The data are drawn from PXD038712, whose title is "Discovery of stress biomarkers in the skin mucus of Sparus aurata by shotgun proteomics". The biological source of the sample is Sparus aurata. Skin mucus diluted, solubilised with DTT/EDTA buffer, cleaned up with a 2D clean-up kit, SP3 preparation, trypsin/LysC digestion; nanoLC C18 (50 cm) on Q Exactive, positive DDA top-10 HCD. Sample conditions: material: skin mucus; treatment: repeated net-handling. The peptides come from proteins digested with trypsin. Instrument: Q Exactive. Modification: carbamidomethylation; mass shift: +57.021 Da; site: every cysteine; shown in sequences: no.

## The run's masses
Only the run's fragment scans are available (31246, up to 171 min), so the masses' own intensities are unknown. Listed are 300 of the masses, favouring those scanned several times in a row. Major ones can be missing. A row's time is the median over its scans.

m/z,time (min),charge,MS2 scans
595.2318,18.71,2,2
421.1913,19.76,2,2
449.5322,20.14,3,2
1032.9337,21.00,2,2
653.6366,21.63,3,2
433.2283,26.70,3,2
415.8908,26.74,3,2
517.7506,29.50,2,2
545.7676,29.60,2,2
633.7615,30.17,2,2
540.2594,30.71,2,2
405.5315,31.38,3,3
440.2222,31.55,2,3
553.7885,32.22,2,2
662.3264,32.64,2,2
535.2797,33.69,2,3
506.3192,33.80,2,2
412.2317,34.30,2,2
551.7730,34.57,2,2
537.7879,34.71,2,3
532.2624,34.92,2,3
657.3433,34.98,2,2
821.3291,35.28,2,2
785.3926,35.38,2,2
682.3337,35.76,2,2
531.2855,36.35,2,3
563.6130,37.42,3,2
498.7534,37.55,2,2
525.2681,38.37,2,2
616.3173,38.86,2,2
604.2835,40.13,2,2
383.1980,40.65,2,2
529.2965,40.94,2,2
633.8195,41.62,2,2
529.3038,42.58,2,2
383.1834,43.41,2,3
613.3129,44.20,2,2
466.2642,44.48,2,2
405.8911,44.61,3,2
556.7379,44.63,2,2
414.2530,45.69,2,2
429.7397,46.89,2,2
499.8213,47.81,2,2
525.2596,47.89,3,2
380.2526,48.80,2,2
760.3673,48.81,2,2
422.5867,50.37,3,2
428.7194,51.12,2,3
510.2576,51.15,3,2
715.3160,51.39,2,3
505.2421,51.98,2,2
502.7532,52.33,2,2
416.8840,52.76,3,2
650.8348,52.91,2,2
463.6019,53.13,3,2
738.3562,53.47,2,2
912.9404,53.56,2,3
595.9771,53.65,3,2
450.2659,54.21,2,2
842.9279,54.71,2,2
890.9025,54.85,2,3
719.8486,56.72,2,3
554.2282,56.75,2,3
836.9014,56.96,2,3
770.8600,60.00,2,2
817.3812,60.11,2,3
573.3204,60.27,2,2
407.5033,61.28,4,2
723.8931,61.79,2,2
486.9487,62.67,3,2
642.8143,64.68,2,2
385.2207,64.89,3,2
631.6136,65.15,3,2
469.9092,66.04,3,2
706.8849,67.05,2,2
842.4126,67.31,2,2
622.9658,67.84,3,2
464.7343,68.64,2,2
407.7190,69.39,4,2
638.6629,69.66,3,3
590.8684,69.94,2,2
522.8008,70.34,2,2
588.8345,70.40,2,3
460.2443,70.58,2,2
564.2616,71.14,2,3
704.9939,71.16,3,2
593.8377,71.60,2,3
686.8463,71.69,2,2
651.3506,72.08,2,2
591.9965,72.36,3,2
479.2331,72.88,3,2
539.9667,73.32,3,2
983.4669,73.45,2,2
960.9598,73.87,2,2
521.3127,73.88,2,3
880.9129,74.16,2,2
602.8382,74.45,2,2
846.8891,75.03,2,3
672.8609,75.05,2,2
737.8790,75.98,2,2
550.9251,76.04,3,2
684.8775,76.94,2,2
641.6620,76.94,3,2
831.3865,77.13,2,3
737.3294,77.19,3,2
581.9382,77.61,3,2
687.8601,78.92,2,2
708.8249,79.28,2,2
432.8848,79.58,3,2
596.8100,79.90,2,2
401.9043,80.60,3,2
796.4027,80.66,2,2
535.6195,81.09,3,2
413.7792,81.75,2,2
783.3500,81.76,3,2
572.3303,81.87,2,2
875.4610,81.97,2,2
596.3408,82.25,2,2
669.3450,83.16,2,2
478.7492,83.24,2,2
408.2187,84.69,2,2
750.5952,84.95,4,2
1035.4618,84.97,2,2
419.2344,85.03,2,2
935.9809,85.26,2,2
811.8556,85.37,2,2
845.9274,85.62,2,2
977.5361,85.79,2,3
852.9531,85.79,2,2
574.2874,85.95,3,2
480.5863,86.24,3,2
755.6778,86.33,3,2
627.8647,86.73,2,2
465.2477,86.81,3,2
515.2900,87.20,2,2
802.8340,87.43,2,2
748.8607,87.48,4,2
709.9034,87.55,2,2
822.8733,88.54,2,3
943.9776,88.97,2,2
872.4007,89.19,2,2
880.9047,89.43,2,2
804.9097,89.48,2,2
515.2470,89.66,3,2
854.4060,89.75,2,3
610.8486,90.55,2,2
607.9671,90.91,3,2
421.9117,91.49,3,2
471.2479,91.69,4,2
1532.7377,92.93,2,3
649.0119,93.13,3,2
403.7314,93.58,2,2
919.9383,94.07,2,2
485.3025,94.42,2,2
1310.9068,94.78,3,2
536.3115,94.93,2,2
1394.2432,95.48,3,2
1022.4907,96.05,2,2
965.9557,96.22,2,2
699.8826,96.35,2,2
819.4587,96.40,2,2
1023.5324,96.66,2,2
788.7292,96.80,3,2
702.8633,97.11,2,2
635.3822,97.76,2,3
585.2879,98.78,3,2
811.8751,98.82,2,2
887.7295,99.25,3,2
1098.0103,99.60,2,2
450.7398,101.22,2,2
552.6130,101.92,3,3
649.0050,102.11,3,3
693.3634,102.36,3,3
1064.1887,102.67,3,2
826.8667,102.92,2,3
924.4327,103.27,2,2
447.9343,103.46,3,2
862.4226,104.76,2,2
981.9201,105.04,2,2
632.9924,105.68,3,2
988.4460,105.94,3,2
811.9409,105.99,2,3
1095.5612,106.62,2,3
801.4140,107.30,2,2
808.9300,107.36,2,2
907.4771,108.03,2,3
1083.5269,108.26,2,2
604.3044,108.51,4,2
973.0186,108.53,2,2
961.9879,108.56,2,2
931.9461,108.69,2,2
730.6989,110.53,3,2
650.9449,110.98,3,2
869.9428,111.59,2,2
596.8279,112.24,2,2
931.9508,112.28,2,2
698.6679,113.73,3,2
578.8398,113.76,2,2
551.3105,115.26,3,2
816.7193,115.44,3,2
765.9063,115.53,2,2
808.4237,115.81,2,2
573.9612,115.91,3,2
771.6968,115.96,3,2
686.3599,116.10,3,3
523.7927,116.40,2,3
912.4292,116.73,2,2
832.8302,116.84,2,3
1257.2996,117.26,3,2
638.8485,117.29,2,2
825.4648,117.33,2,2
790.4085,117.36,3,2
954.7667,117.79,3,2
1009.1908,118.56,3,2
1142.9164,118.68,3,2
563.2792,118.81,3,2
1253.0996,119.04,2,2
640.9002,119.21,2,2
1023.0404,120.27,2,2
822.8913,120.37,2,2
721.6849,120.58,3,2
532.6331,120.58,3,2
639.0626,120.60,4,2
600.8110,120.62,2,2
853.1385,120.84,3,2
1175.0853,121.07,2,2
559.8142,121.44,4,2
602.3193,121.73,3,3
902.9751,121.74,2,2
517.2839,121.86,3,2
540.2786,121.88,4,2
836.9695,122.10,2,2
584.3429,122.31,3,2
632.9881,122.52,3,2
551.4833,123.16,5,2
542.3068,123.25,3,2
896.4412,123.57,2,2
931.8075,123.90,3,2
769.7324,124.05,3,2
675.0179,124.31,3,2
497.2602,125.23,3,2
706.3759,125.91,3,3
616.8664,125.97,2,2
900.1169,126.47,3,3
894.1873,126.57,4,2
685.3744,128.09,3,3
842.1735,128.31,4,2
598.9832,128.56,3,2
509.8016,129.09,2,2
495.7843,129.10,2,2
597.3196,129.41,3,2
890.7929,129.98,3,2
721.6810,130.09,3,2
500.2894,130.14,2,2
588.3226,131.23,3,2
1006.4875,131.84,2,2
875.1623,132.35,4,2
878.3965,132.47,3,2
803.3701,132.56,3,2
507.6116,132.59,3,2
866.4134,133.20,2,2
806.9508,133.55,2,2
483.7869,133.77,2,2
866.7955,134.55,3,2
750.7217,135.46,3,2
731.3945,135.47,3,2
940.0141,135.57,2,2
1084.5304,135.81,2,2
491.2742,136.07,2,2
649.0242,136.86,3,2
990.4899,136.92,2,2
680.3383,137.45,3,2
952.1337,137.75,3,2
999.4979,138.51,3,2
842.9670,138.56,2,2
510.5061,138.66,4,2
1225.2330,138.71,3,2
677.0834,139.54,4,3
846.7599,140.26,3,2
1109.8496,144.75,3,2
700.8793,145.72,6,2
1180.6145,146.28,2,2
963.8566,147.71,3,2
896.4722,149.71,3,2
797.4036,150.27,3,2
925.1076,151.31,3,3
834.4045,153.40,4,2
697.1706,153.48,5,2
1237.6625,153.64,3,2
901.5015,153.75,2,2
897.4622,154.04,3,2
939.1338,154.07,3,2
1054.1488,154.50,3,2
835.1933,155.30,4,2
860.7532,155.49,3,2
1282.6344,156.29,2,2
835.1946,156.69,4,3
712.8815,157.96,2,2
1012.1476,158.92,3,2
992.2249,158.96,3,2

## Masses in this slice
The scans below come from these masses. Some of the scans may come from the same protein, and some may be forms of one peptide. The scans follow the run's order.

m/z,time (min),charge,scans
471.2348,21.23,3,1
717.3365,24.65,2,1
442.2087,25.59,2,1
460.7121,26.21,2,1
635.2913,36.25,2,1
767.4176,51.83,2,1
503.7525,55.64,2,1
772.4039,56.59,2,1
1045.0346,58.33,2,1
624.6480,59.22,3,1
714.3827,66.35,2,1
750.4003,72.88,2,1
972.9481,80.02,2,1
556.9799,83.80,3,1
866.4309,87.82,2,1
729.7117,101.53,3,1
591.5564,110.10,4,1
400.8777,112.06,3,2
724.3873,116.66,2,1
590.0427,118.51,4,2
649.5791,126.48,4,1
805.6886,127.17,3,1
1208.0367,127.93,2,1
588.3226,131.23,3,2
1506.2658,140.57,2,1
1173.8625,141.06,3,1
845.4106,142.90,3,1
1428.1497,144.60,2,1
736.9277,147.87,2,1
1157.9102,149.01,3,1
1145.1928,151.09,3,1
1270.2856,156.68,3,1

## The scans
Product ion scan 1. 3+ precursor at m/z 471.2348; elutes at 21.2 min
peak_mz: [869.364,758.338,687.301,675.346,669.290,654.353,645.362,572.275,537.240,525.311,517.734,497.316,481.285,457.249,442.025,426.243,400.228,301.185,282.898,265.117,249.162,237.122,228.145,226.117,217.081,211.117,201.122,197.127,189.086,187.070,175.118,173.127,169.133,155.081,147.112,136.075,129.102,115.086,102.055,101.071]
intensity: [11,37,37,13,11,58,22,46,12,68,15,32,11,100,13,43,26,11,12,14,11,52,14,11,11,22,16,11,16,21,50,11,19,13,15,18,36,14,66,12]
Shortlist:
1. ARPTVEADDGPQR, 99%
What each peak is: 457.249 = y4 | 525.311 = b5 | 102.055 = imm(E) | 654.353 = b6 | 175.118 = y1 | 572.275 = y5 | 426.243 = b4 | 687.301 = y6 | 758.338 = y7 | 497.316 = a5 | 400.228 = y3 | 211.117 = b2-17 | 187.070 = int. AD | 201.122 = int. TV | 228.145 = b2 | 155.081 = int. GP | 101.071 = imm(Q) | 669.290 = y6-18 | 226.117 = int. PQ | 173.127 = int. TV-28 | 869.364 = y8-18

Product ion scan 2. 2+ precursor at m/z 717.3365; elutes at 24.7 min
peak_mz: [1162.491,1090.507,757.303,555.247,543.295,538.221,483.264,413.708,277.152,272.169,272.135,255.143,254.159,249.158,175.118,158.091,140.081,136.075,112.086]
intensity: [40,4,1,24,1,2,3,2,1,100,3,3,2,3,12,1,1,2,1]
Shortlist:
1. YIESDPADRDPR, 90%
What each peak is: 272.169 = y2 | 1162.491 = b10 | 555.247 = int. PADRD | 175.118 = y1 | 272.135 = int. DR | 255.143 = y2-17 | 249.158 = a2 | 413.708 = y7^2+ | 254.159 = y2-18 | 136.075 = imm(Y) | 543.295 = y4 | 112.086 = imm(R-17) | 158.091 = y1-17 | 277.152 = b2

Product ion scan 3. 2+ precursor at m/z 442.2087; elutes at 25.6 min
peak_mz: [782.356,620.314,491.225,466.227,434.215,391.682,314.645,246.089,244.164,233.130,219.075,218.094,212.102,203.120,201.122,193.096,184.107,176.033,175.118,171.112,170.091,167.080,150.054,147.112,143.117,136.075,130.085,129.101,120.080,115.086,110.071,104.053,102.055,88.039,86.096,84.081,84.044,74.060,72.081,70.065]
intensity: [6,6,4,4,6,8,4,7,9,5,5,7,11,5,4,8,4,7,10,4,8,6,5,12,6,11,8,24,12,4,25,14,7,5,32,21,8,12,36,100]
Shortlist:
1. TPGHSCPK, 85%
2. another sequence or form, 15%
What each peak is: 70.065 = imm(P) | 110.071 = imm(H) | 129.101 = y1-18 | 84.081 = imm(K-17) | 74.060 = a1 | 147.112 = y1 | 244.164 = y2 | 391.682 = y7^2+ | 130.085 = y1-17 | 782.356 = y7 | 491.225 = y4 | 314.645 = y5^2+ | 171.112 = a2

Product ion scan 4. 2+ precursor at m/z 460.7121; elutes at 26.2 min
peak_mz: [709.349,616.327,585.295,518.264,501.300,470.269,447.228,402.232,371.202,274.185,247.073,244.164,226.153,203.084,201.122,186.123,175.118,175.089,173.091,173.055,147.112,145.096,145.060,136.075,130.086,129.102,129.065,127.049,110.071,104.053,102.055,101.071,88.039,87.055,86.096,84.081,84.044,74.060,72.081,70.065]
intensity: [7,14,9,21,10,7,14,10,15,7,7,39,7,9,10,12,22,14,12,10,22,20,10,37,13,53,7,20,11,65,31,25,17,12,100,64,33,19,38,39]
Shortlist:
1. GDMDVSAPK picked at isotope +1, 90%
What each peak is: 104.053 = imm(M) | 84.081 = imm(K-17) | 129.102 = y1-18 | 244.164 = y2 | 70.065 = imm(P) | 72.081 = imm(V) | 147.112 = y1 | 88.039 = imm(D) | 616.327 = y6 | 130.086 = y1-17 | 145.060 = a2 | 173.055 = b2 | 402.232 = y4 | 501.300 = y5 | 226.153 = y2-18

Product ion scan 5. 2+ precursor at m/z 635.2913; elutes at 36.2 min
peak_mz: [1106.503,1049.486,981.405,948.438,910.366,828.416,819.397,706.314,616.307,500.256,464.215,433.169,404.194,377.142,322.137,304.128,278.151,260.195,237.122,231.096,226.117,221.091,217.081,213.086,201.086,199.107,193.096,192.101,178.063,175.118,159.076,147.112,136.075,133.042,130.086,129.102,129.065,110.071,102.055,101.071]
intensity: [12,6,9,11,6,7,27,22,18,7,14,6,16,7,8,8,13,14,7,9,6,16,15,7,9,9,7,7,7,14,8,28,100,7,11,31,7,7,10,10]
Shortlist:
1. YGTELNQGEMK, 99%
What each peak is: 136.075 = imm(Y) | 129.102 = y1-18 | 147.112 = y1 | 819.397 = y7 | 706.314 = y6 | 221.091 = b2 | 464.215 = y4 | 278.151 = y2 | 1106.503 = y10 | 130.086 = y1-17 | 948.438 = y8 | 102.055 = imm(E) | 101.071 = imm(Q) | 231.096 = int. TE | 304.128 = b3-18 | 322.137 = b3 | 159.076 = int. GT | 193.096 = a2 | 213.086 = int. TE-18 | 433.169 = b4-18 | 1049.486 = y9

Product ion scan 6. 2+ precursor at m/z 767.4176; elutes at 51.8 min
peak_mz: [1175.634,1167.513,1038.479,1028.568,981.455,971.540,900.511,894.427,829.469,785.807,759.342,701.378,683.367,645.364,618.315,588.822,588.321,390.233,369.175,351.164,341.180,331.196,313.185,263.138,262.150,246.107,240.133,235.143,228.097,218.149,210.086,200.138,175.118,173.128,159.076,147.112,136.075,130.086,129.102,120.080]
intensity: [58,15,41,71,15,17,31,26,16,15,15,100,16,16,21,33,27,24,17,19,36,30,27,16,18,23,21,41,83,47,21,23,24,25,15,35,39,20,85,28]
Shortlist:
1. ASSIFGAAKPVDTAAK, 99%
What each peak is: 701.378 = y7 | 129.102 = y1-18 | 228.097 = b3-18 | 1028.568 = y11 | 1175.634 = y12 | 218.149 = y2 | 341.180 = b4-18 | 147.112 = y1 | 588.822 = y12^2+ isotope | 900.511 = y9 | 120.080 = imm(F) | 588.321 = y12^2+ | 390.233 = y4 | 246.107 = b3 | 200.138 = y2-18 | 130.086 = y1-17 | 971.540 = y10 | 829.469 = y8 | 683.367 = y7-18 | 159.076 = b2

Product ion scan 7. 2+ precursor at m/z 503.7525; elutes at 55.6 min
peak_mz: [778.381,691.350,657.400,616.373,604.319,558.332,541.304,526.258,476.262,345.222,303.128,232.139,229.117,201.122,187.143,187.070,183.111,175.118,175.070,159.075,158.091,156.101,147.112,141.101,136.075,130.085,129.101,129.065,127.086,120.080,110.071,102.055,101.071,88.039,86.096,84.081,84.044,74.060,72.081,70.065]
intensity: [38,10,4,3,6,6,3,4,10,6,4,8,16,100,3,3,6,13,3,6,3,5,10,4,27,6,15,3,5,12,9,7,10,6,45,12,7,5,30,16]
Shortlist:
1. DISSQMIGR, 99%
What each peak is: 201.122 = a2 | 86.096 = imm(L/I) | 778.381 = y7 | 229.117 = b2 | 175.118 = y1 | 691.350 = y6 | 476.262 = y4 | 101.071 = imm(Q) | 232.139 = y2 | 84.044 = imm(Q-17) | 88.039 = a1 | 604.319 = y5 | 345.222 = y3 | 303.128 = int. SSQ | 175.070 = int. SS | 158.091 = y1-17

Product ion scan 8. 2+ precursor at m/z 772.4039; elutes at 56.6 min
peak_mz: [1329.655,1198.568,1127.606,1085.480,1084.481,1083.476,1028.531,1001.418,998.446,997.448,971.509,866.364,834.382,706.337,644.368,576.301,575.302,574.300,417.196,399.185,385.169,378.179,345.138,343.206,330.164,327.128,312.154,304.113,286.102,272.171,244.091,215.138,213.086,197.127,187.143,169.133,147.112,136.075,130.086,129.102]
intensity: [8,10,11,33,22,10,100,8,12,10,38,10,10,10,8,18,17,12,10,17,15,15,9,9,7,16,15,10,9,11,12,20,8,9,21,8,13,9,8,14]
Shortlist:
1. ITDSVGPTETSIAPR, 99%
What each peak is: 1028.531 = y10 | 971.509 = y9 | 187.143 = a2 | 215.138 = b2 | 399.185 = b4-18 | 312.154 = b3-18 | 385.169 = int. GPTE | 1127.606 = y11 | 272.171 = y2 | 304.113 = int. TDS | 417.196 = b4 | 286.102 = int. TDS-18 | 197.127 = b2-18 | 343.206 = y3 | 1329.655 = y13 | 644.368 = y6 | 330.164 = b3

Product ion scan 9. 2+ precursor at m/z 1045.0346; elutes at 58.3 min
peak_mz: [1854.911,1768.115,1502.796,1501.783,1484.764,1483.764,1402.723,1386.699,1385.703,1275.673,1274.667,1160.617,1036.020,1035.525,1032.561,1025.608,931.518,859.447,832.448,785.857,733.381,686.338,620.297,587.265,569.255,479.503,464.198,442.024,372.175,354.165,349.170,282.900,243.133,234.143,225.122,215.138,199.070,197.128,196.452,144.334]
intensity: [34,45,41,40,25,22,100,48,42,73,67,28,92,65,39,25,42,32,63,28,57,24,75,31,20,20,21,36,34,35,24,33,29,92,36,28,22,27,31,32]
Shortlist: unknown

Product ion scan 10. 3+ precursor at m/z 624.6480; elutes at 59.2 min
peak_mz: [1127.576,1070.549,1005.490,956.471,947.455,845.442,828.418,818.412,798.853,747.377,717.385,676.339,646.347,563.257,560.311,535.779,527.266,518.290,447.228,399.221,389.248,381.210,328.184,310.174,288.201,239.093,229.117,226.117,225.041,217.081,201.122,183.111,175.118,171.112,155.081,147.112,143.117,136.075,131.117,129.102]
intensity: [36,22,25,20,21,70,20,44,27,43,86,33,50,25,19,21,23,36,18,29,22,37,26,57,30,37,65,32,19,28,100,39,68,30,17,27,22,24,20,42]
Shortlist:
1. EVVAVSCGPQQAQETIR, 99%
What each peak is: 201.122 = a2 | 717.385 = y6 | 845.442 = y7 | 175.118 = y1 | 229.117 = b2 | 310.174 = b3-18 | 646.347 = y5 | 381.210 = b4-18 | 518.290 = y4 | 1127.576 = y10 | 226.117 = int. PQ | 288.201 = y2 | 171.112 = int. VA | 399.221 = b4 | 328.184 = b3 | 527.266 = y9-17^2+ | 143.117 = int. VA-28 | 1070.549 = y9 | 389.248 = y3 | 535.779 = y9^2+ | 828.418 = y7-17 | 956.471 = y8-17 | 155.081 = int. GP

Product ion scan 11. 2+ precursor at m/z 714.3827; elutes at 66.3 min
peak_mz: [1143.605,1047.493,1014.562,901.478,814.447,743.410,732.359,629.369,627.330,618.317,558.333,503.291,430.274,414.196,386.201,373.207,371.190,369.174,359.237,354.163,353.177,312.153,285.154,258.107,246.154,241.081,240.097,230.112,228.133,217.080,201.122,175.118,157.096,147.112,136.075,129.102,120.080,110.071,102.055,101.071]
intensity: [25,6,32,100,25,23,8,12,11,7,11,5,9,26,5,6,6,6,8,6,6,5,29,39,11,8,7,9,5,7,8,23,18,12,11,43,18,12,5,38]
Shortlist:
1. GVQEISANAQALAR, 99%
What each peak is: 901.478 = y9 | 129.102 = a2 | 258.107 = int. QE | 101.071 = imm(Q) | 1014.562 = y10 | 285.154 = b3 | 414.196 = b4 | 1143.605 = y11 | 814.447 = y8 | 175.118 = y1 | 743.410 = y7 | 157.096 = b2 | 629.369 = y6 | 246.154 = y2 | 627.330 = y12-18^2+ | 558.333 = y5 | 230.112 = int. QE-28 | 430.274 = y4 | 201.122 = int. IS | 359.237 = y3 | 240.097 = int. QE-18 | 353.177 = int. QEI-18 | 371.190 = int. QEI | 228.133 = int. VQ | 102.055 = imm(E) | 386.201 = a4

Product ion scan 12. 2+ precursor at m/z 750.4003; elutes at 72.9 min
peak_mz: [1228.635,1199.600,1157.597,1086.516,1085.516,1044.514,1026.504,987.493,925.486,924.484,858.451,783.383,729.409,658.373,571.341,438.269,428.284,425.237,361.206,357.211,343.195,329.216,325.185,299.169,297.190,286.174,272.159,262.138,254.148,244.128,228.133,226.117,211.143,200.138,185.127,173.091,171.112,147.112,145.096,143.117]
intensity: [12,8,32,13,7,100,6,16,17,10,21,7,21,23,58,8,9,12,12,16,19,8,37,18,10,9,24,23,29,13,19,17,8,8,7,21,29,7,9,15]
Shortlist:
1. VATALGEEASPLVDK, 99%
What each peak is: 1044.514 = y10 | 571.341 = y5 | 325.185 = b4-18 | 1157.597 = y11 | 171.112 = b2 | 254.148 = b3-18 | 272.159 = b3 | 658.373 = y6 | 262.138 = y2 | 173.091 = int. AT | 729.409 = y7 | 858.451 = y8 | 343.195 = b4 | 357.211 = int. ATAL | 987.493 = y9 | 143.117 = a2 | 244.128 = y2-18 | 425.237 = int. PLVD | 361.206 = y3 | 1228.635 = y12 | 145.096 = int. AT-28 | 286.174 = int. TAL | 438.269 = b5-18 | 211.143 = int. PL | 185.127 = int. AL | 147.112 = y1 | 1026.504 = b11

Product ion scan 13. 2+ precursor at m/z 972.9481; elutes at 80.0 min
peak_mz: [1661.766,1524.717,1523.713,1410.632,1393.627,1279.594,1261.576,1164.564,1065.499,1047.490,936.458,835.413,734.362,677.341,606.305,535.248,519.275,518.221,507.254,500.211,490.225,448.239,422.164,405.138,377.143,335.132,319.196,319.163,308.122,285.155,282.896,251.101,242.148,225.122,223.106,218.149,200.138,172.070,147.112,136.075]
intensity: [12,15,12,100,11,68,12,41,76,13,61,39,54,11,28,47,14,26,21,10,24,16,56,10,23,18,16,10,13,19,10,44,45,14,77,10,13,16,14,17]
Shortlist:
1. SYGNIMDVETTGASAETAK, 99%
What each peak is: 1410.632 = y14 | 223.106 = a2 | 1065.499 = y11 | 1279.594 = y13 | 936.458 = y10 | 422.164 = b4 | 734.362 = y8 | 535.248 = b5 | 251.101 = b2 | 1164.564 = y12 | 835.413 = y9 | 606.305 = y6 | 518.221 = b5-17 | 507.254 = a5 | 285.155 = int. GNI | 335.132 = int. YGN | 136.075 = imm(Y) | 319.196 = y3 | 448.239 = y4 | 172.070 = int. GN | 1524.717 = y15 isotope | 519.275 = y5 | 147.112 = y1 | 1047.490 = y11-18 | 308.122 = b3 | 200.138 = y2-18 | 1523.713 = y15 | 1261.576 = y13-18 | 677.341 = y7 | 218.149 = y2 | 405.138 = b4-17

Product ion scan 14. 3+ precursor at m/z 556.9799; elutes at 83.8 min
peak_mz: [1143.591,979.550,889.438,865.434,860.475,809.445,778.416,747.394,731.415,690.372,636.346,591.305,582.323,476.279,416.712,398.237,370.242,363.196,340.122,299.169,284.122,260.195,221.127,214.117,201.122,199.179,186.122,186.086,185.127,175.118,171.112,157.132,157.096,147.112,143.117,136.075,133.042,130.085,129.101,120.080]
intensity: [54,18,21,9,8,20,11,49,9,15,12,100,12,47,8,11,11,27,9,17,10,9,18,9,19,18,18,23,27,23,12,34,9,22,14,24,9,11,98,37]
Shortlist:
1. IANVKPADLGVDLTSR, 99%
What each peak is: 591.305 = y5 | 129.101 = int. GV-28 | 1143.591 = y11 | 747.394 = y7 | 476.279 = y4 | 157.132 = a2 | 185.127 = b2 | 363.196 = y3 | 175.118 = y1 | 186.086 = int. AN | 809.445 = b8 | 979.550 = b10 | 186.122 = int. NV-28 | 299.169 = b3 | 690.372 = y6 | 143.117 = int. LG-28 | 171.112 = int. LG | 636.346 = y12^2+ | 778.416 = y15^2+ | 370.242 = a4 | 398.237 = b4 | 284.122 = int. PAD | 157.096 = int. GV | 214.117 = int. NV | 860.475 = y8

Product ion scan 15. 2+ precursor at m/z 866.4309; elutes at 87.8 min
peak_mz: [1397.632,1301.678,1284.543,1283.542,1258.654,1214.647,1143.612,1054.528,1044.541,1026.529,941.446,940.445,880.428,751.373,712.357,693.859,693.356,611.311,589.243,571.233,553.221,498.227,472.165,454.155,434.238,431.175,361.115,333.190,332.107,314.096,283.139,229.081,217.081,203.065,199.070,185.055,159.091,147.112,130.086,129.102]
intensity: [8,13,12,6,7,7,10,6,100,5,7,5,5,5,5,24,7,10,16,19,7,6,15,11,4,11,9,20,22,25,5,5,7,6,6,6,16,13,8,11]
Shortlist:
1. DSEVSAVPANSQLTWK, 99%
What each peak is: 1044.541 = y9 | 314.096 = b3-18 | 332.107 = b3 | 333.190 = y2 | 571.233 = b6-18 | 159.091 = imm(W) | 589.243 = b6 | 147.112 = y1 | 1301.678 = y12 | 431.175 = b4 | 129.102 = y1-18 | 1143.612 = y10 | 611.311 = int. PANSQL | 130.086 = y1-17 | 217.081 = int. SE | 1214.647 = y11 | 199.070 = int. SE-18 | 203.065 = b2 | 498.227 = int. PANSQ | 185.055 = b2-18 | 1026.529 = y9-18 | 283.139 = int. PAN | 434.238 = y3

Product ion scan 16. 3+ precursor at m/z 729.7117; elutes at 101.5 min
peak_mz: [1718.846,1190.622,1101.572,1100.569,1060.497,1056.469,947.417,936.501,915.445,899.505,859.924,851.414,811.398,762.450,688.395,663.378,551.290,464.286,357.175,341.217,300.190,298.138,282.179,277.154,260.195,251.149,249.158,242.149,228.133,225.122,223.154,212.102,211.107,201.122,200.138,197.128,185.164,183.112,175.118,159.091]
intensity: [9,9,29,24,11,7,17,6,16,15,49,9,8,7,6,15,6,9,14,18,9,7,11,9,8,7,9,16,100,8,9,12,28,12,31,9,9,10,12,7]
Shortlist:
1. VQLQPNSTEYQHVAQGFLK, 99%
What each peak is: 228.133 = b2 | 859.924 = y15^2+ | 200.138 = a2 | 211.107 = b2-17 | 341.217 = b3 | 242.149 = int. QL | 915.445 = y16-17^2+ | 899.505 = y8 | 663.378 = y6 | 212.102 = int. PN | 851.414 = b8-17 | 1718.846 = y15 | 464.286 = y4 | 1190.622 = y10 | 260.195 = y2 | 811.398 = y14^2+ | 762.450 = y7

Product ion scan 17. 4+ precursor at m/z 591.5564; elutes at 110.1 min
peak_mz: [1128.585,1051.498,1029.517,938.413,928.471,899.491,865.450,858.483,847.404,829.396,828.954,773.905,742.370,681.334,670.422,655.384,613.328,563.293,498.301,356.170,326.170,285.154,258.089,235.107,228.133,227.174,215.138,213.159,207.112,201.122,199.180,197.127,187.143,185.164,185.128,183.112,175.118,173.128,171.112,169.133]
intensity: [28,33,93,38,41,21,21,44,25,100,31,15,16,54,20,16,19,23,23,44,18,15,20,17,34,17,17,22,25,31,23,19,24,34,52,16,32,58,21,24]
Shortlist:
1. ALAFHPVEPCLVTVSEDHTLK, 90%
What each peak is: 829.396 = y7 | 1029.517 = y9 | 185.128 = b2 | 356.170 = int. AFH | 928.471 = y8 | 1128.585 = y10 | 498.301 = y4 | 865.450 = b8 | 613.328 = y5 | 326.170 = int. PVE | 742.370 = y6

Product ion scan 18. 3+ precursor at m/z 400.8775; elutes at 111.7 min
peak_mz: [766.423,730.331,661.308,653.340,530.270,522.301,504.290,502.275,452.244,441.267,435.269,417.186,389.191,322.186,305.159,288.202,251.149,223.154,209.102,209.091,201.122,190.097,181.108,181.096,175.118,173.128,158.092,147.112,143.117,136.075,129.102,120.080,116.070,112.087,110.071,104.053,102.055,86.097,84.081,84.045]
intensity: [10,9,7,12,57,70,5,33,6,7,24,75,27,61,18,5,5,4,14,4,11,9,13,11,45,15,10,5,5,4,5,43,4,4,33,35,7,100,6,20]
Shortlist:
1. EPAHLMSLFR, 99%
What each peak is: 86.097 = imm(L/I) | 417.186 = b4-18 | 522.301 = y4 | 322.186 = y2 | 530.270 = b5-18 | 175.118 = y1 | 120.080 = imm(F) | 104.053 = imm(M) | 110.071 = imm(H) | 435.269 = y3 | 84.045 = imm(E-18) | 305.159 = y2-17 | 173.128 = int. SL-28 | 209.102 = int. AH | 181.108 = int. AH-28 | 653.340 = y5 | 201.122 = int. SL | 158.092 = y1-17 | 766.423 = y6 | 661.308 = b6-18 | 102.055 = a1 | 452.244 = y7^2+ | 251.149 = int. HL | 504.290 = y4-18 | 223.154 = int. HL-28 | 112.087 = imm(R-17) | 209.091 = b2-18

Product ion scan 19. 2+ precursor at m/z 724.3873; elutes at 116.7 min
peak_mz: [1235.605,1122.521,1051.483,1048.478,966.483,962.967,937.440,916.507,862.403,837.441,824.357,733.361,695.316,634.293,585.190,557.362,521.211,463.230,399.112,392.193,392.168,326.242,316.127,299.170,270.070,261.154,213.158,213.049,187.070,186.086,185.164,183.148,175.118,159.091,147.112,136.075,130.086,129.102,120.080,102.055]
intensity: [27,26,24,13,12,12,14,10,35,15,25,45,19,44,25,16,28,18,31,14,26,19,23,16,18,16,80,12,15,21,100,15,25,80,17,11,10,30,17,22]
Shortlist:
1. VILANLETMAMNK, 99%
What each peak is: 185.164 = a2 | 213.158 = b2 | 129.102 = y1-18 | 1235.605 = y11 | 1122.521 = y10 | 824.357 = y7 | 1051.483 = y9 | 102.055 = imm(E) | 695.316 = y6 | 326.242 = b3 | 463.230 = y4 | 147.112 = y1 | 299.170 = int. LAN | 261.154 = y2 | 937.440 = y8 | 392.193 = y3 | 130.086 = y1-17

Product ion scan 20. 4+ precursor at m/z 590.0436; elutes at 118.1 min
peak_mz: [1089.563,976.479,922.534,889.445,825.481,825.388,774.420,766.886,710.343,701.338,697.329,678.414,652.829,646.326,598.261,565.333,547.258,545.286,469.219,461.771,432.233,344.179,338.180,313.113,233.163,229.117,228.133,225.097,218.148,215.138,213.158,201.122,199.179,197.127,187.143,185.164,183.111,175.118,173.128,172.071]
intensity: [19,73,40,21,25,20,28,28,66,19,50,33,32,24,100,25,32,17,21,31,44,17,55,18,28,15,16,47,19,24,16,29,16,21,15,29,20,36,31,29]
Shortlist:
1. SHLMEVQLN[+0.9840]GGTISDKVDWAR, 99%
What each peak is: 598.261 = b5 | 976.479 = y8 | 710.343 = y13^2+ | 338.180 = b3 | 697.329 = b6 | 225.097 = b2 | 432.233 = y3 | 175.118 = y1 | 547.258 = y4 | 652.829 = y12^2+ | 173.128 = int. IS-28 | 201.122 = int. IS | 774.420 = y6 | 766.886 = y14^2+ | 215.138 = int. TI | 646.326 = y5 | 197.127 = int. TI-18 | 469.219 = b4 | 889.445 = y7 | 825.388 = b7 | 183.111 = int. IS-18 | 1089.563 = y9 | 701.338 = y13-18^2+ | 545.286 = y9^2+ | 228.133 = int. VQ | 187.143 = int. TI-28 | 229.117 = int. EV

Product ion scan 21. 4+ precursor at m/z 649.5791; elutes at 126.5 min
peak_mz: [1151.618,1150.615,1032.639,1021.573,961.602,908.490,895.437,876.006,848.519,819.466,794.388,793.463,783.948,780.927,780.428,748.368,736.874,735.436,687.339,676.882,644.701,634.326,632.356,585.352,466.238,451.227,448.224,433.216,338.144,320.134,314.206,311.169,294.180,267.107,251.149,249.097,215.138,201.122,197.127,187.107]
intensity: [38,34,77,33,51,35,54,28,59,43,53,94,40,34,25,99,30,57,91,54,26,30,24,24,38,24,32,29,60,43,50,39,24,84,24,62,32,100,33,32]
Shortlist:
1. LHGGTPANFLDVGGGATAHQVTEAFK, 90%
What each peak is: 748.368 = b8 | 687.339 = y14^2+ | 895.437 = b9 | 794.388 = y16^2+ | 466.238 = b5 | 448.224 = b9^2+ | 736.874 = y15^2+ | 634.326 = b7 | 294.180 = y2 | 251.149 = b2
Apparently also in the isolation window: SLLAPVNVEIDPTIHGIR, charge 3, m/z 648.70; its peaks: 201.122 = b2 | 314.206 = b3 | 793.463 = y7 | 908.490 = y8 | 1021.573 = y9 | 1150.615 = y10 | 1151.618 = b11

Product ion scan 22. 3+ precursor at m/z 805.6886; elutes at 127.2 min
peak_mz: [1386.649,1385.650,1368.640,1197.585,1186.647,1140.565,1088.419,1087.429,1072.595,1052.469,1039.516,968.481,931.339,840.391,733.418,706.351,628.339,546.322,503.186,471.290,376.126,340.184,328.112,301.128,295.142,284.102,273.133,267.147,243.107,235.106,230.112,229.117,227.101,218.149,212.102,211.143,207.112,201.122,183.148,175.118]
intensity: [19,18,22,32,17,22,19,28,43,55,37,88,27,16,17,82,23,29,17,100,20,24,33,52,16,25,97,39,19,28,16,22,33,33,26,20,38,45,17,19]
Shortlist:
1. NWSDPDDTVGMGTAYVCSQIAK, 99%
What each peak is: 273.133 = a2 | 968.481 = y8 | 706.351 = y6 | 301.128 = b2 | 201.122 = y2-17 | 207.112 = int. AY-28 | 1039.516 = y9 | 328.112 = int. DPD | 218.149 = y2 | 1197.585 = y11 | 546.322 = y5 | 1087.429 = b10 | 235.106 = int. AY | 931.339 = b8 | 212.102 = int. GTA-18 | 284.102 = b2-17 | 1140.565 = y10 | 376.126 = int. CSQ | 1386.649 = y13 isotope | 1385.650 = y13 | 503.186 = b4 | 230.112 = int. GTA
Apparently also in the isolation window: FFQNPELYVPNLK, charge 2, m/z 804.92; its peaks: 295.142 = b2 | 471.290 = y4 | 733.418 = y6 | 1072.595 = y9 | 1186.647 = y10

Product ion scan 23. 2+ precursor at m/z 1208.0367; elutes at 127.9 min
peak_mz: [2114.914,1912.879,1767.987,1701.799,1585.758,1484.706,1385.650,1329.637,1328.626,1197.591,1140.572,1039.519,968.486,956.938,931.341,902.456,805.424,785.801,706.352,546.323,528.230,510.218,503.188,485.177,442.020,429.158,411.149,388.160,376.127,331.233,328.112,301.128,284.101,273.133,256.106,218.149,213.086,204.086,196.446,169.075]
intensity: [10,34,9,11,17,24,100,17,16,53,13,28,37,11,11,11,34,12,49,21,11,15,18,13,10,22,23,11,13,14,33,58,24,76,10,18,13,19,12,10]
Same neutral mass as scan 22, in a different charge state. The peaks in common include that scan's y2, y5, y6, y8, y9, y10, y11 and y13.
Shortlist:
1. NWSDPDDTVGMGTAYVCSQIAK, 99%
What each peak is: 1385.650 = y13 | 273.133 = a2 | 301.128 = b2 | 1197.591 = y11 | 706.352 = y6 | 968.486 = y8 | 805.424 = y7 | 1912.879 = y18 | 328.112 = int. DPD | 1039.519 = y9 | 284.101 = b2-17 | 1484.706 = y14 | 429.158 = int. PDDT | 546.323 = y5 | 218.149 = y2 | 503.188 = b4 | 1585.758 = y15 | 1329.637 = y12 isotope | 1328.626 = y12 | 331.233 = y3 | 485.177 = b4-18 | 376.127 = int. CSQ | 213.086 = int. DP | 1140.572 = y10 | 931.341 = b8 | 956.938 = y18^2+ | 388.160 = b3 | 528.230 = int. PDDTV | 2114.914 = y20

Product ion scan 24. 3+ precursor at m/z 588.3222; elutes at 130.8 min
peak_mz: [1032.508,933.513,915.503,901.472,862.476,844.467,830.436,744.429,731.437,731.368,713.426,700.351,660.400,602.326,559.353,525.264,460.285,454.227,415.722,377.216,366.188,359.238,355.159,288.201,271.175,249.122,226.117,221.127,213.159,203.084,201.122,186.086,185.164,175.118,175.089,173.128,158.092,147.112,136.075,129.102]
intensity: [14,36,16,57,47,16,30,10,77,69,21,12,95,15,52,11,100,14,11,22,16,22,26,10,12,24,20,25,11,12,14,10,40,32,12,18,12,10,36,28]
Shortlist:
1. KFTPQEVAMATVTALR, 99%
What each peak is: 460.285 = y4 | 660.400 = y6 | 731.437 = y7 | 731.368 = b6 | 901.472 = b8 | 559.353 = y5 | 862.476 = y8 | 933.513 = y9 | 175.118 = y1 | 830.436 = b7 | 355.159 = int. PQE | 221.127 = int. FT-28 | 249.122 = int. FT | 377.216 = b3 | 359.238 = y3 | 713.426 = y7-18 | 226.117 = int. PQ | 173.128 = int. TV-28 | 366.188 = b6^2+ | 844.467 = y8-18 | 915.503 = y9-18 | 602.326 = b5 | 1032.508 = b9 | 454.227 = int. PQEV | 201.122 = int. TV | 175.089 = int. AM-28 | 158.092 = y1-17 | 203.084 = int. AM | 271.175 = y2-17 | 525.264 = int. PQEVA | 415.722 = b7^2+ | 288.201 = y2

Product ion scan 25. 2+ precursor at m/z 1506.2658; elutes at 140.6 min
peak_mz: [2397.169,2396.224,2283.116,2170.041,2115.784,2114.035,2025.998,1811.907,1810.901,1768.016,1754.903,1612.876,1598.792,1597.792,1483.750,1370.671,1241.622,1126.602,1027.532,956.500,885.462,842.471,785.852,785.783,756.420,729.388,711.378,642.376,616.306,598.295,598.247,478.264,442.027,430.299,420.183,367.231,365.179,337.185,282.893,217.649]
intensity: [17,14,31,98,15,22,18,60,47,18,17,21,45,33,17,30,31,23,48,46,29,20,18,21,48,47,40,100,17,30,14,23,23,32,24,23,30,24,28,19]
Shortlist:
1. SFQGPVLIGSSQGGVNIEDVAAENPDAIVK, 99%
What each peak is: 642.376 = y6 | 2170.041 = y22 | 1811.907 = y18 isotope | 756.420 = y7 | 1027.532 = y10 | 1810.901 = y18 | 729.388 = b7 | 956.500 = y9 | 1598.792 = y15 isotope | 711.378 = b7-18 | 1597.792 = y15 | 430.299 = y4 | 1241.622 = y12 | 2283.116 = y23 | 598.295 = b6-18 | 1370.671 = y13 | 885.462 = y8 | 420.183 = b4 | 367.231 = int. GPVL | 1126.602 = y11 | 842.471 = b8 | 2025.998 = y20 | 616.306 = b6 | 1483.750 = y14 | 2396.224 = y24

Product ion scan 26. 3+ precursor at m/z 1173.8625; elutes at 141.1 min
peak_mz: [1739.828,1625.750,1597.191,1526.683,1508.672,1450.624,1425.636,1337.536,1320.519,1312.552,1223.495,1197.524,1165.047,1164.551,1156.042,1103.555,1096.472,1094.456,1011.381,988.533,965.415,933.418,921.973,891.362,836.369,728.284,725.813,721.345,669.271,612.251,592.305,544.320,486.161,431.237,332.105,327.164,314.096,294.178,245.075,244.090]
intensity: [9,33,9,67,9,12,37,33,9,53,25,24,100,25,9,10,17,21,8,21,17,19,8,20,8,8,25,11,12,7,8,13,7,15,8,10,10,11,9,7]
Shortlist:
1. TPQPPAEDEEENIDDTLVTIDTYNCDLHFK, 55%
2. PTQPPAEDEEENIDDTLVTIDTYNCDLHFK, 40%
What each peak is (first sequence): 1526.683 = y12 | 1312.552 = y10 | 1425.636 = y11 | 1337.536 = b12 | 1625.750 = y13 | 1223.495 = b11 | 1197.524 = y9 | 1094.456 = b10 | 933.418 = y7 | 965.415 = b9 | 1096.472 = y8 | 431.237 = y3 | 544.320 = y4 | 1450.624 = b13 | 294.178 = y2 | 721.345 = b7 | 327.164 = b3 | 314.096 = int. DDT-18 | 1508.672 = y12-18 | 1320.519 = b12-17 | 1597.191 = y27^2+ | 245.075 = int. ED | 592.305 = b6 | 332.105 = int. DDT | 836.369 = b8 | 244.090 = int. EN

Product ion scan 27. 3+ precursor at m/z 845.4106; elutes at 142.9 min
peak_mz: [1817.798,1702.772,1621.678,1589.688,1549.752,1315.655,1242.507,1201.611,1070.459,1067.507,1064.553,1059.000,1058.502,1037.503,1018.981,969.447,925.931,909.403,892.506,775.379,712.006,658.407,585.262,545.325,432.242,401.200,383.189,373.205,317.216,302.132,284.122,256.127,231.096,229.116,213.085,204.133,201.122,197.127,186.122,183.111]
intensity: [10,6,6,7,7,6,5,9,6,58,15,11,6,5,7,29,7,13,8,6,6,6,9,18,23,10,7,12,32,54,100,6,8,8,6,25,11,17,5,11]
Shortlist:
1. ATEVPVSWDSFNHGDSFILDLGK, 99%
What each peak is: 284.122 = b3-18 | 1067.507 = y19^2+ | 302.132 = b3 | 317.216 = y3 | 969.447 = y17^2+ | 204.133 = y2 | 432.242 = y4 | 545.325 = y5 | 197.127 = int. VP | 1064.553 = y10 | 373.205 = a4 | 201.122 = int. EV-28 | 1059.000 = y19-17^2+ | 401.200 = b4 | 585.262 = int. PVSWD | 1201.611 = y11 | 892.506 = y8 | 229.116 = int. EV | 231.096 = int. TE | 1018.981 = y18^2+ | 925.931 = y16^2+ | 1549.752 = y14 | 383.189 = b4-18 | 1315.655 = y12 | 1058.502 = y19-18^2+ | 658.407 = y6 | 775.379 = y14^2+ | 213.085 = int. TE-18 | 186.122 = y2-18

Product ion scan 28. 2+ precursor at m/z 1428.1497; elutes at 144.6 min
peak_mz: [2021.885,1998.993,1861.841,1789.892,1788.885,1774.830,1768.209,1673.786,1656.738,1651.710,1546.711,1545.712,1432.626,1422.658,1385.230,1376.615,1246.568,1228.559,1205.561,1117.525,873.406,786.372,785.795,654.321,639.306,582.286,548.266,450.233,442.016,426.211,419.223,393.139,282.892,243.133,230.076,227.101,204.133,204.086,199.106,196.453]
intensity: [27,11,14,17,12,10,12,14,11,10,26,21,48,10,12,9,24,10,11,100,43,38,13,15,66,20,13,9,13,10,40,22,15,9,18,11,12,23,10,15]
Shortlist:
1. IGWSLNYCSTQLGEEPFSFGYGGTGK, 99%
What each peak is: 1117.525 = y11 | 639.306 = y7 | 1432.626 = y14 | 873.406 = y9 | 419.223 = y5 | 786.372 = y8 | 2021.885 = y19 | 1546.711 = y15 isotope | 1246.568 = y12 | 1545.712 = y15 | 582.286 = y6 | 654.321 = b6-17 | 1861.841 = y18 | 1673.786 = y16 | 204.133 = y2 | 1656.738 = y16-17 | 227.101 = int. EP | 1228.559 = y12-18 | 426.211 = b4-18 | 199.106 = int. EP-28 | 1774.830 = y17

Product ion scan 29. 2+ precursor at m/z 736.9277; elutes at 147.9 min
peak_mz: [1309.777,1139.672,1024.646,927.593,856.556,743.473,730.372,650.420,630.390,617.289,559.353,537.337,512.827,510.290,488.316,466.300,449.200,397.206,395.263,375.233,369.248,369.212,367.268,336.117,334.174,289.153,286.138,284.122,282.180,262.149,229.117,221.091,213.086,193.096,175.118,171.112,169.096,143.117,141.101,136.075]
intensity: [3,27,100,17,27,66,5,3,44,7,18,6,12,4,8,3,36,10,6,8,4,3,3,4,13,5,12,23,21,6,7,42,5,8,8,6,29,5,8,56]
Shortlist:
1. YGIDPAIIAAIISR, 99%
What each peak is: 1024.646 = y10 | 743.473 = y7 | 136.075 = imm(Y) | 630.390 = y6 | 221.091 = b2 | 449.200 = b4 | 169.096 = int. PA | 1139.672 = y11 | 856.556 = y8 | 284.122 = int. DPA | 282.180 = int. PAI | 559.353 = y5 | 927.593 = y9 | 334.174 = b3 | 512.827 = y10^2+ | 286.138 = int. GID | 397.206 = int. IDPA | 141.101 = int. PA-28 | 375.233 = y3 | 193.096 = a2 | 175.118 = y1 | 488.316 = y4 | 617.289 = b6 | 229.117 = int. ID | 537.337 = int. PAIIAA | 262.149 = y2 | 395.263 = int. PAII | 171.112 = int. GI | 213.086 = int. DP | 143.117 = int. GI-28 | 730.372 = b7 | 369.248 = int. AIIA | 466.300 = int. PAIIA | 1309.777 = y13

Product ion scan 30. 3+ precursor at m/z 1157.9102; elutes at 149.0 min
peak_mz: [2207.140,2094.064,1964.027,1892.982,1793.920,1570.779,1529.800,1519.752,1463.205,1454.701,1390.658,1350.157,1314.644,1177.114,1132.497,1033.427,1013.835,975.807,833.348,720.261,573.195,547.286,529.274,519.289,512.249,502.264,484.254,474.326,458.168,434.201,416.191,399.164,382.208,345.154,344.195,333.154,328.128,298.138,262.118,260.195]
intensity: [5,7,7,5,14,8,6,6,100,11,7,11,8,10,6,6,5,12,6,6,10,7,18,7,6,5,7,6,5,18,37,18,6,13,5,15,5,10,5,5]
Shortlist:
1. ANFTLPEACDFLEAVTYAELQREEAETLLK, 90%
What each peak is: 1463.205 = y25^2+ | 416.191 = b4-18 | 529.274 = b5-18 | 434.201 = b4 | 333.154 = b3 | 1793.920 = y15 | 1454.701 = y25-17^2+ | 1350.157 = y23^2+ | 573.195 = int. PEACD | 1177.114 = y20^2+ | 298.138 = int. PEA | 1314.644 = y22^2+ | 1964.027 = y17 | 547.286 = b5 | 519.289 = a5 | 1519.752 = y26^2+ | 720.261 = int. PEACDF | 474.326 = y4 | 1529.800 = y13 | 458.168 = int. PEAC | 260.195 = y2 | 1892.982 = y16 | 262.118 = int. NF

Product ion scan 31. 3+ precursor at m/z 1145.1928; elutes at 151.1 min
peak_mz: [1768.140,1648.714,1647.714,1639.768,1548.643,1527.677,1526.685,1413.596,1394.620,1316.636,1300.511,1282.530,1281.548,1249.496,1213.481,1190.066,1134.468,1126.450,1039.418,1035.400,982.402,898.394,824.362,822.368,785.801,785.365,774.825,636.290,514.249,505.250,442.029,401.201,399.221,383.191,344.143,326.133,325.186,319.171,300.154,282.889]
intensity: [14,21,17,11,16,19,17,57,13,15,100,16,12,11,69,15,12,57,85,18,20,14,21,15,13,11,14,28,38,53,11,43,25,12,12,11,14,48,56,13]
Shortlist:
1. AVEVDPSSSCLNSSDVFLLLSSSGCWMWSGR, 99%
What each peak is: 1300.511 = y11 | 1039.418 = y8 | 1213.481 = y10 | 1413.596 = y12 | 1126.450 = y9 | 300.154 = b3 | 505.250 = y4 | 319.171 = y3 | 514.249 = b5 | 636.290 = y5 | 399.221 = b4 | 1648.714 = b16 isotope | 982.402 = y7 | 1527.677 = y13 isotope | 1647.714 = b16 | 1526.685 = y13 | 1548.643 = b15 | 822.368 = y6 | 344.143 = int. EVD | 785.365 = b8 | 326.133 = int. EVD-18 | 1639.768 = y14

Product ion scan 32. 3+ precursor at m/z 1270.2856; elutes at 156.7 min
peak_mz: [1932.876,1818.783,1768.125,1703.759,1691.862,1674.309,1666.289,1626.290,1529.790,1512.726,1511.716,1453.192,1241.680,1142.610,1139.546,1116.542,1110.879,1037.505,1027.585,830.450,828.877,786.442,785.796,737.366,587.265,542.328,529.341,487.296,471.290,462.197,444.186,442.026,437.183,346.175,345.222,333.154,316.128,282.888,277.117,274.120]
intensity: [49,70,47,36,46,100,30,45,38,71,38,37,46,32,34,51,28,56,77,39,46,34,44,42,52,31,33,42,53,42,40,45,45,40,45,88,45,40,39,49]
Shortlist:
1. QGFEPPTFTGWFLGWNHDYWTVDQLEQAIGRL, 90%
What each peak is: 1674.309 = y28^2+ | 333.154 = b3 | 1027.585 = y9 | 1241.680 = y11 | 1691.862 = y14 | 316.128 = b3-17 | 345.222 = y3 | 462.197 = b4 | 346.175 = int. PTF | 444.186 = b4-18 | 1453.192 = y24^2+ | 786.442 = y7 | 529.341 = y5 | 1142.610 = y10

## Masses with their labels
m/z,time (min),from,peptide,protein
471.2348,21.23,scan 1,ARPTVEADDGPQR,EIF4B
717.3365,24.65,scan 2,YIESDPADRDPR,GSN
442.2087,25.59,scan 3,TPGHSCPK,aldob
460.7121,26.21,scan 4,GDMDVSAPK picked at isotope +1,AHNAK
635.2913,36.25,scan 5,YGTELNQGEMK,STRN3
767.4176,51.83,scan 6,ASSIFGAAKPVDTAAK,EIF4B
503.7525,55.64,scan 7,DISSQMIGR,SUCLA2
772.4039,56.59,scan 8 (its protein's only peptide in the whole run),ITDSVGPTETSIAPR,BMP2K (rests on one peptide)
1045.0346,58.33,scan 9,unlabelled,-
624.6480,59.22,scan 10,EVVAVSCGPQQAQETIR,ETFB
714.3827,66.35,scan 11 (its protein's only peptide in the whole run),GVQEISANAQALAR,PDHX (rests on one peptide)
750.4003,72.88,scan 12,VATALGEEASPLVDK,apoa2
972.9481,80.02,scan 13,SYGNIMDVETTGASAETAK,lys
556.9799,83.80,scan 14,IANVKPADLGVDLTSR,ETFB
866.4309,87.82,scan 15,DSEVSAVPANSQLTWK,STRN3
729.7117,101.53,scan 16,VQLQPNSTEYQHVAQGFLK,Poly [ADP-ribose] polymerase (A0A671UH22)
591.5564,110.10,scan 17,ALAFHPVEPCLVTVSEDHTLK,STRN3
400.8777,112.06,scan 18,EPAHLMSLFR,GSN
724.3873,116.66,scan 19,VILANLETMAMNK,HEXB
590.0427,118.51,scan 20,SHLMEVQLN[+0.9840]GGTISDKVDWAR,RPL3
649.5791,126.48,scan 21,LHGGTPANFLDVGGGATAHQVTEAFK,SUCLA2
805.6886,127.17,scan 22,NWSDPDDTVGMGTAYVCSQIAK,GSN
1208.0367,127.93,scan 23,NWSDPDDTVGMGTAYVCSQIAK,GSN
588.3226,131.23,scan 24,KFTPQEVAMATVTALR,aldob
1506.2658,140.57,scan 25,SFQGPVLIGSSQGGVNIEDVAAENPDAIVK,SUCLA2
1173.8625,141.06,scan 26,TPQPPAEDEEENIDDTLVTIDTYNCDLHFK (uncertain),"HNRNPUL1, if the peptide is right"
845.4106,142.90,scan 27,ATEVPVSWDSFNHGDSFILDLGK,GSN
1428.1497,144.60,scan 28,IGWSLNYCSTQLGEEPFSFGYGGTGK,HNRNPUL1
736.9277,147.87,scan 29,YGIDPAIIAAIISR,lys
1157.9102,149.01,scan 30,ANFTLPEACDFLEAVTYAELQREEAETLLK,HNRNPUL1
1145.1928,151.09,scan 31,AVEVDPSSSCLNSSDVFLLLSSSGCWMWSGR,GSN
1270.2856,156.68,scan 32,QGFEPPTFTGWFLGWNHDYWTVDQLEQAIGRL,GSN

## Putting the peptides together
- Scans 1 and 6: 2 peptides of Eukaryotic translation initiation factor 4B (EIF4B, A0A671XHA2). These scans cover residues 207-219 and 376-391 of its 647 residues.
- Scans 2, 18, 22, 23, 27, 31 and 32: 6 peptides of Gelsolin (GSN, A0A671U3D8). These scans cover residues 201-223, 400-421, 536-545, 583-613, 734-745 and 753-784 of its 784 residues.
- Scans 3 and 24: 2 peptides of Fructose-bisphosphate aldolase B (aldob, P53447). These scans cover residues 235-258 of its 364 residues.
- Scans 5, 15 and 17: 3 peptides of Striatin-3 (STRN3, A0A671UCZ8). These scans cover residues 133-143, 153-168 and 451-471 of its 762 residues.
- Scans 7, 21 and 25: 3 peptides of Succinate--CoA ligase [ADP-forming] subunit beta, mitochondrial (SUCLA2, A0A671TS27). These scans cover residues 134-142, 180-209 and 341-366 of its 467 residues.
- Scans 10 and 14: 2 peptides of Electron transfer flavoprotein subunit beta (ETFB, A0A671Y1S7). These scans cover residues 59-75 and 205-220 of its 254 residues.
- Scans 13 and 29: 2 peptides of Lysozyme g (lys, B2RFG5). These scans cover residues 2-20 and 57-70 of its 188 residues.
- Scans 28 and 30: 2 peptides of Heterogeneous nuclear ribonucleoprotein U like 1 (HNRNPUL1, A0A671XLI7). These scans cover residues 352-377 and 631-660 of its 887 residues. Scan 26 may belong here too.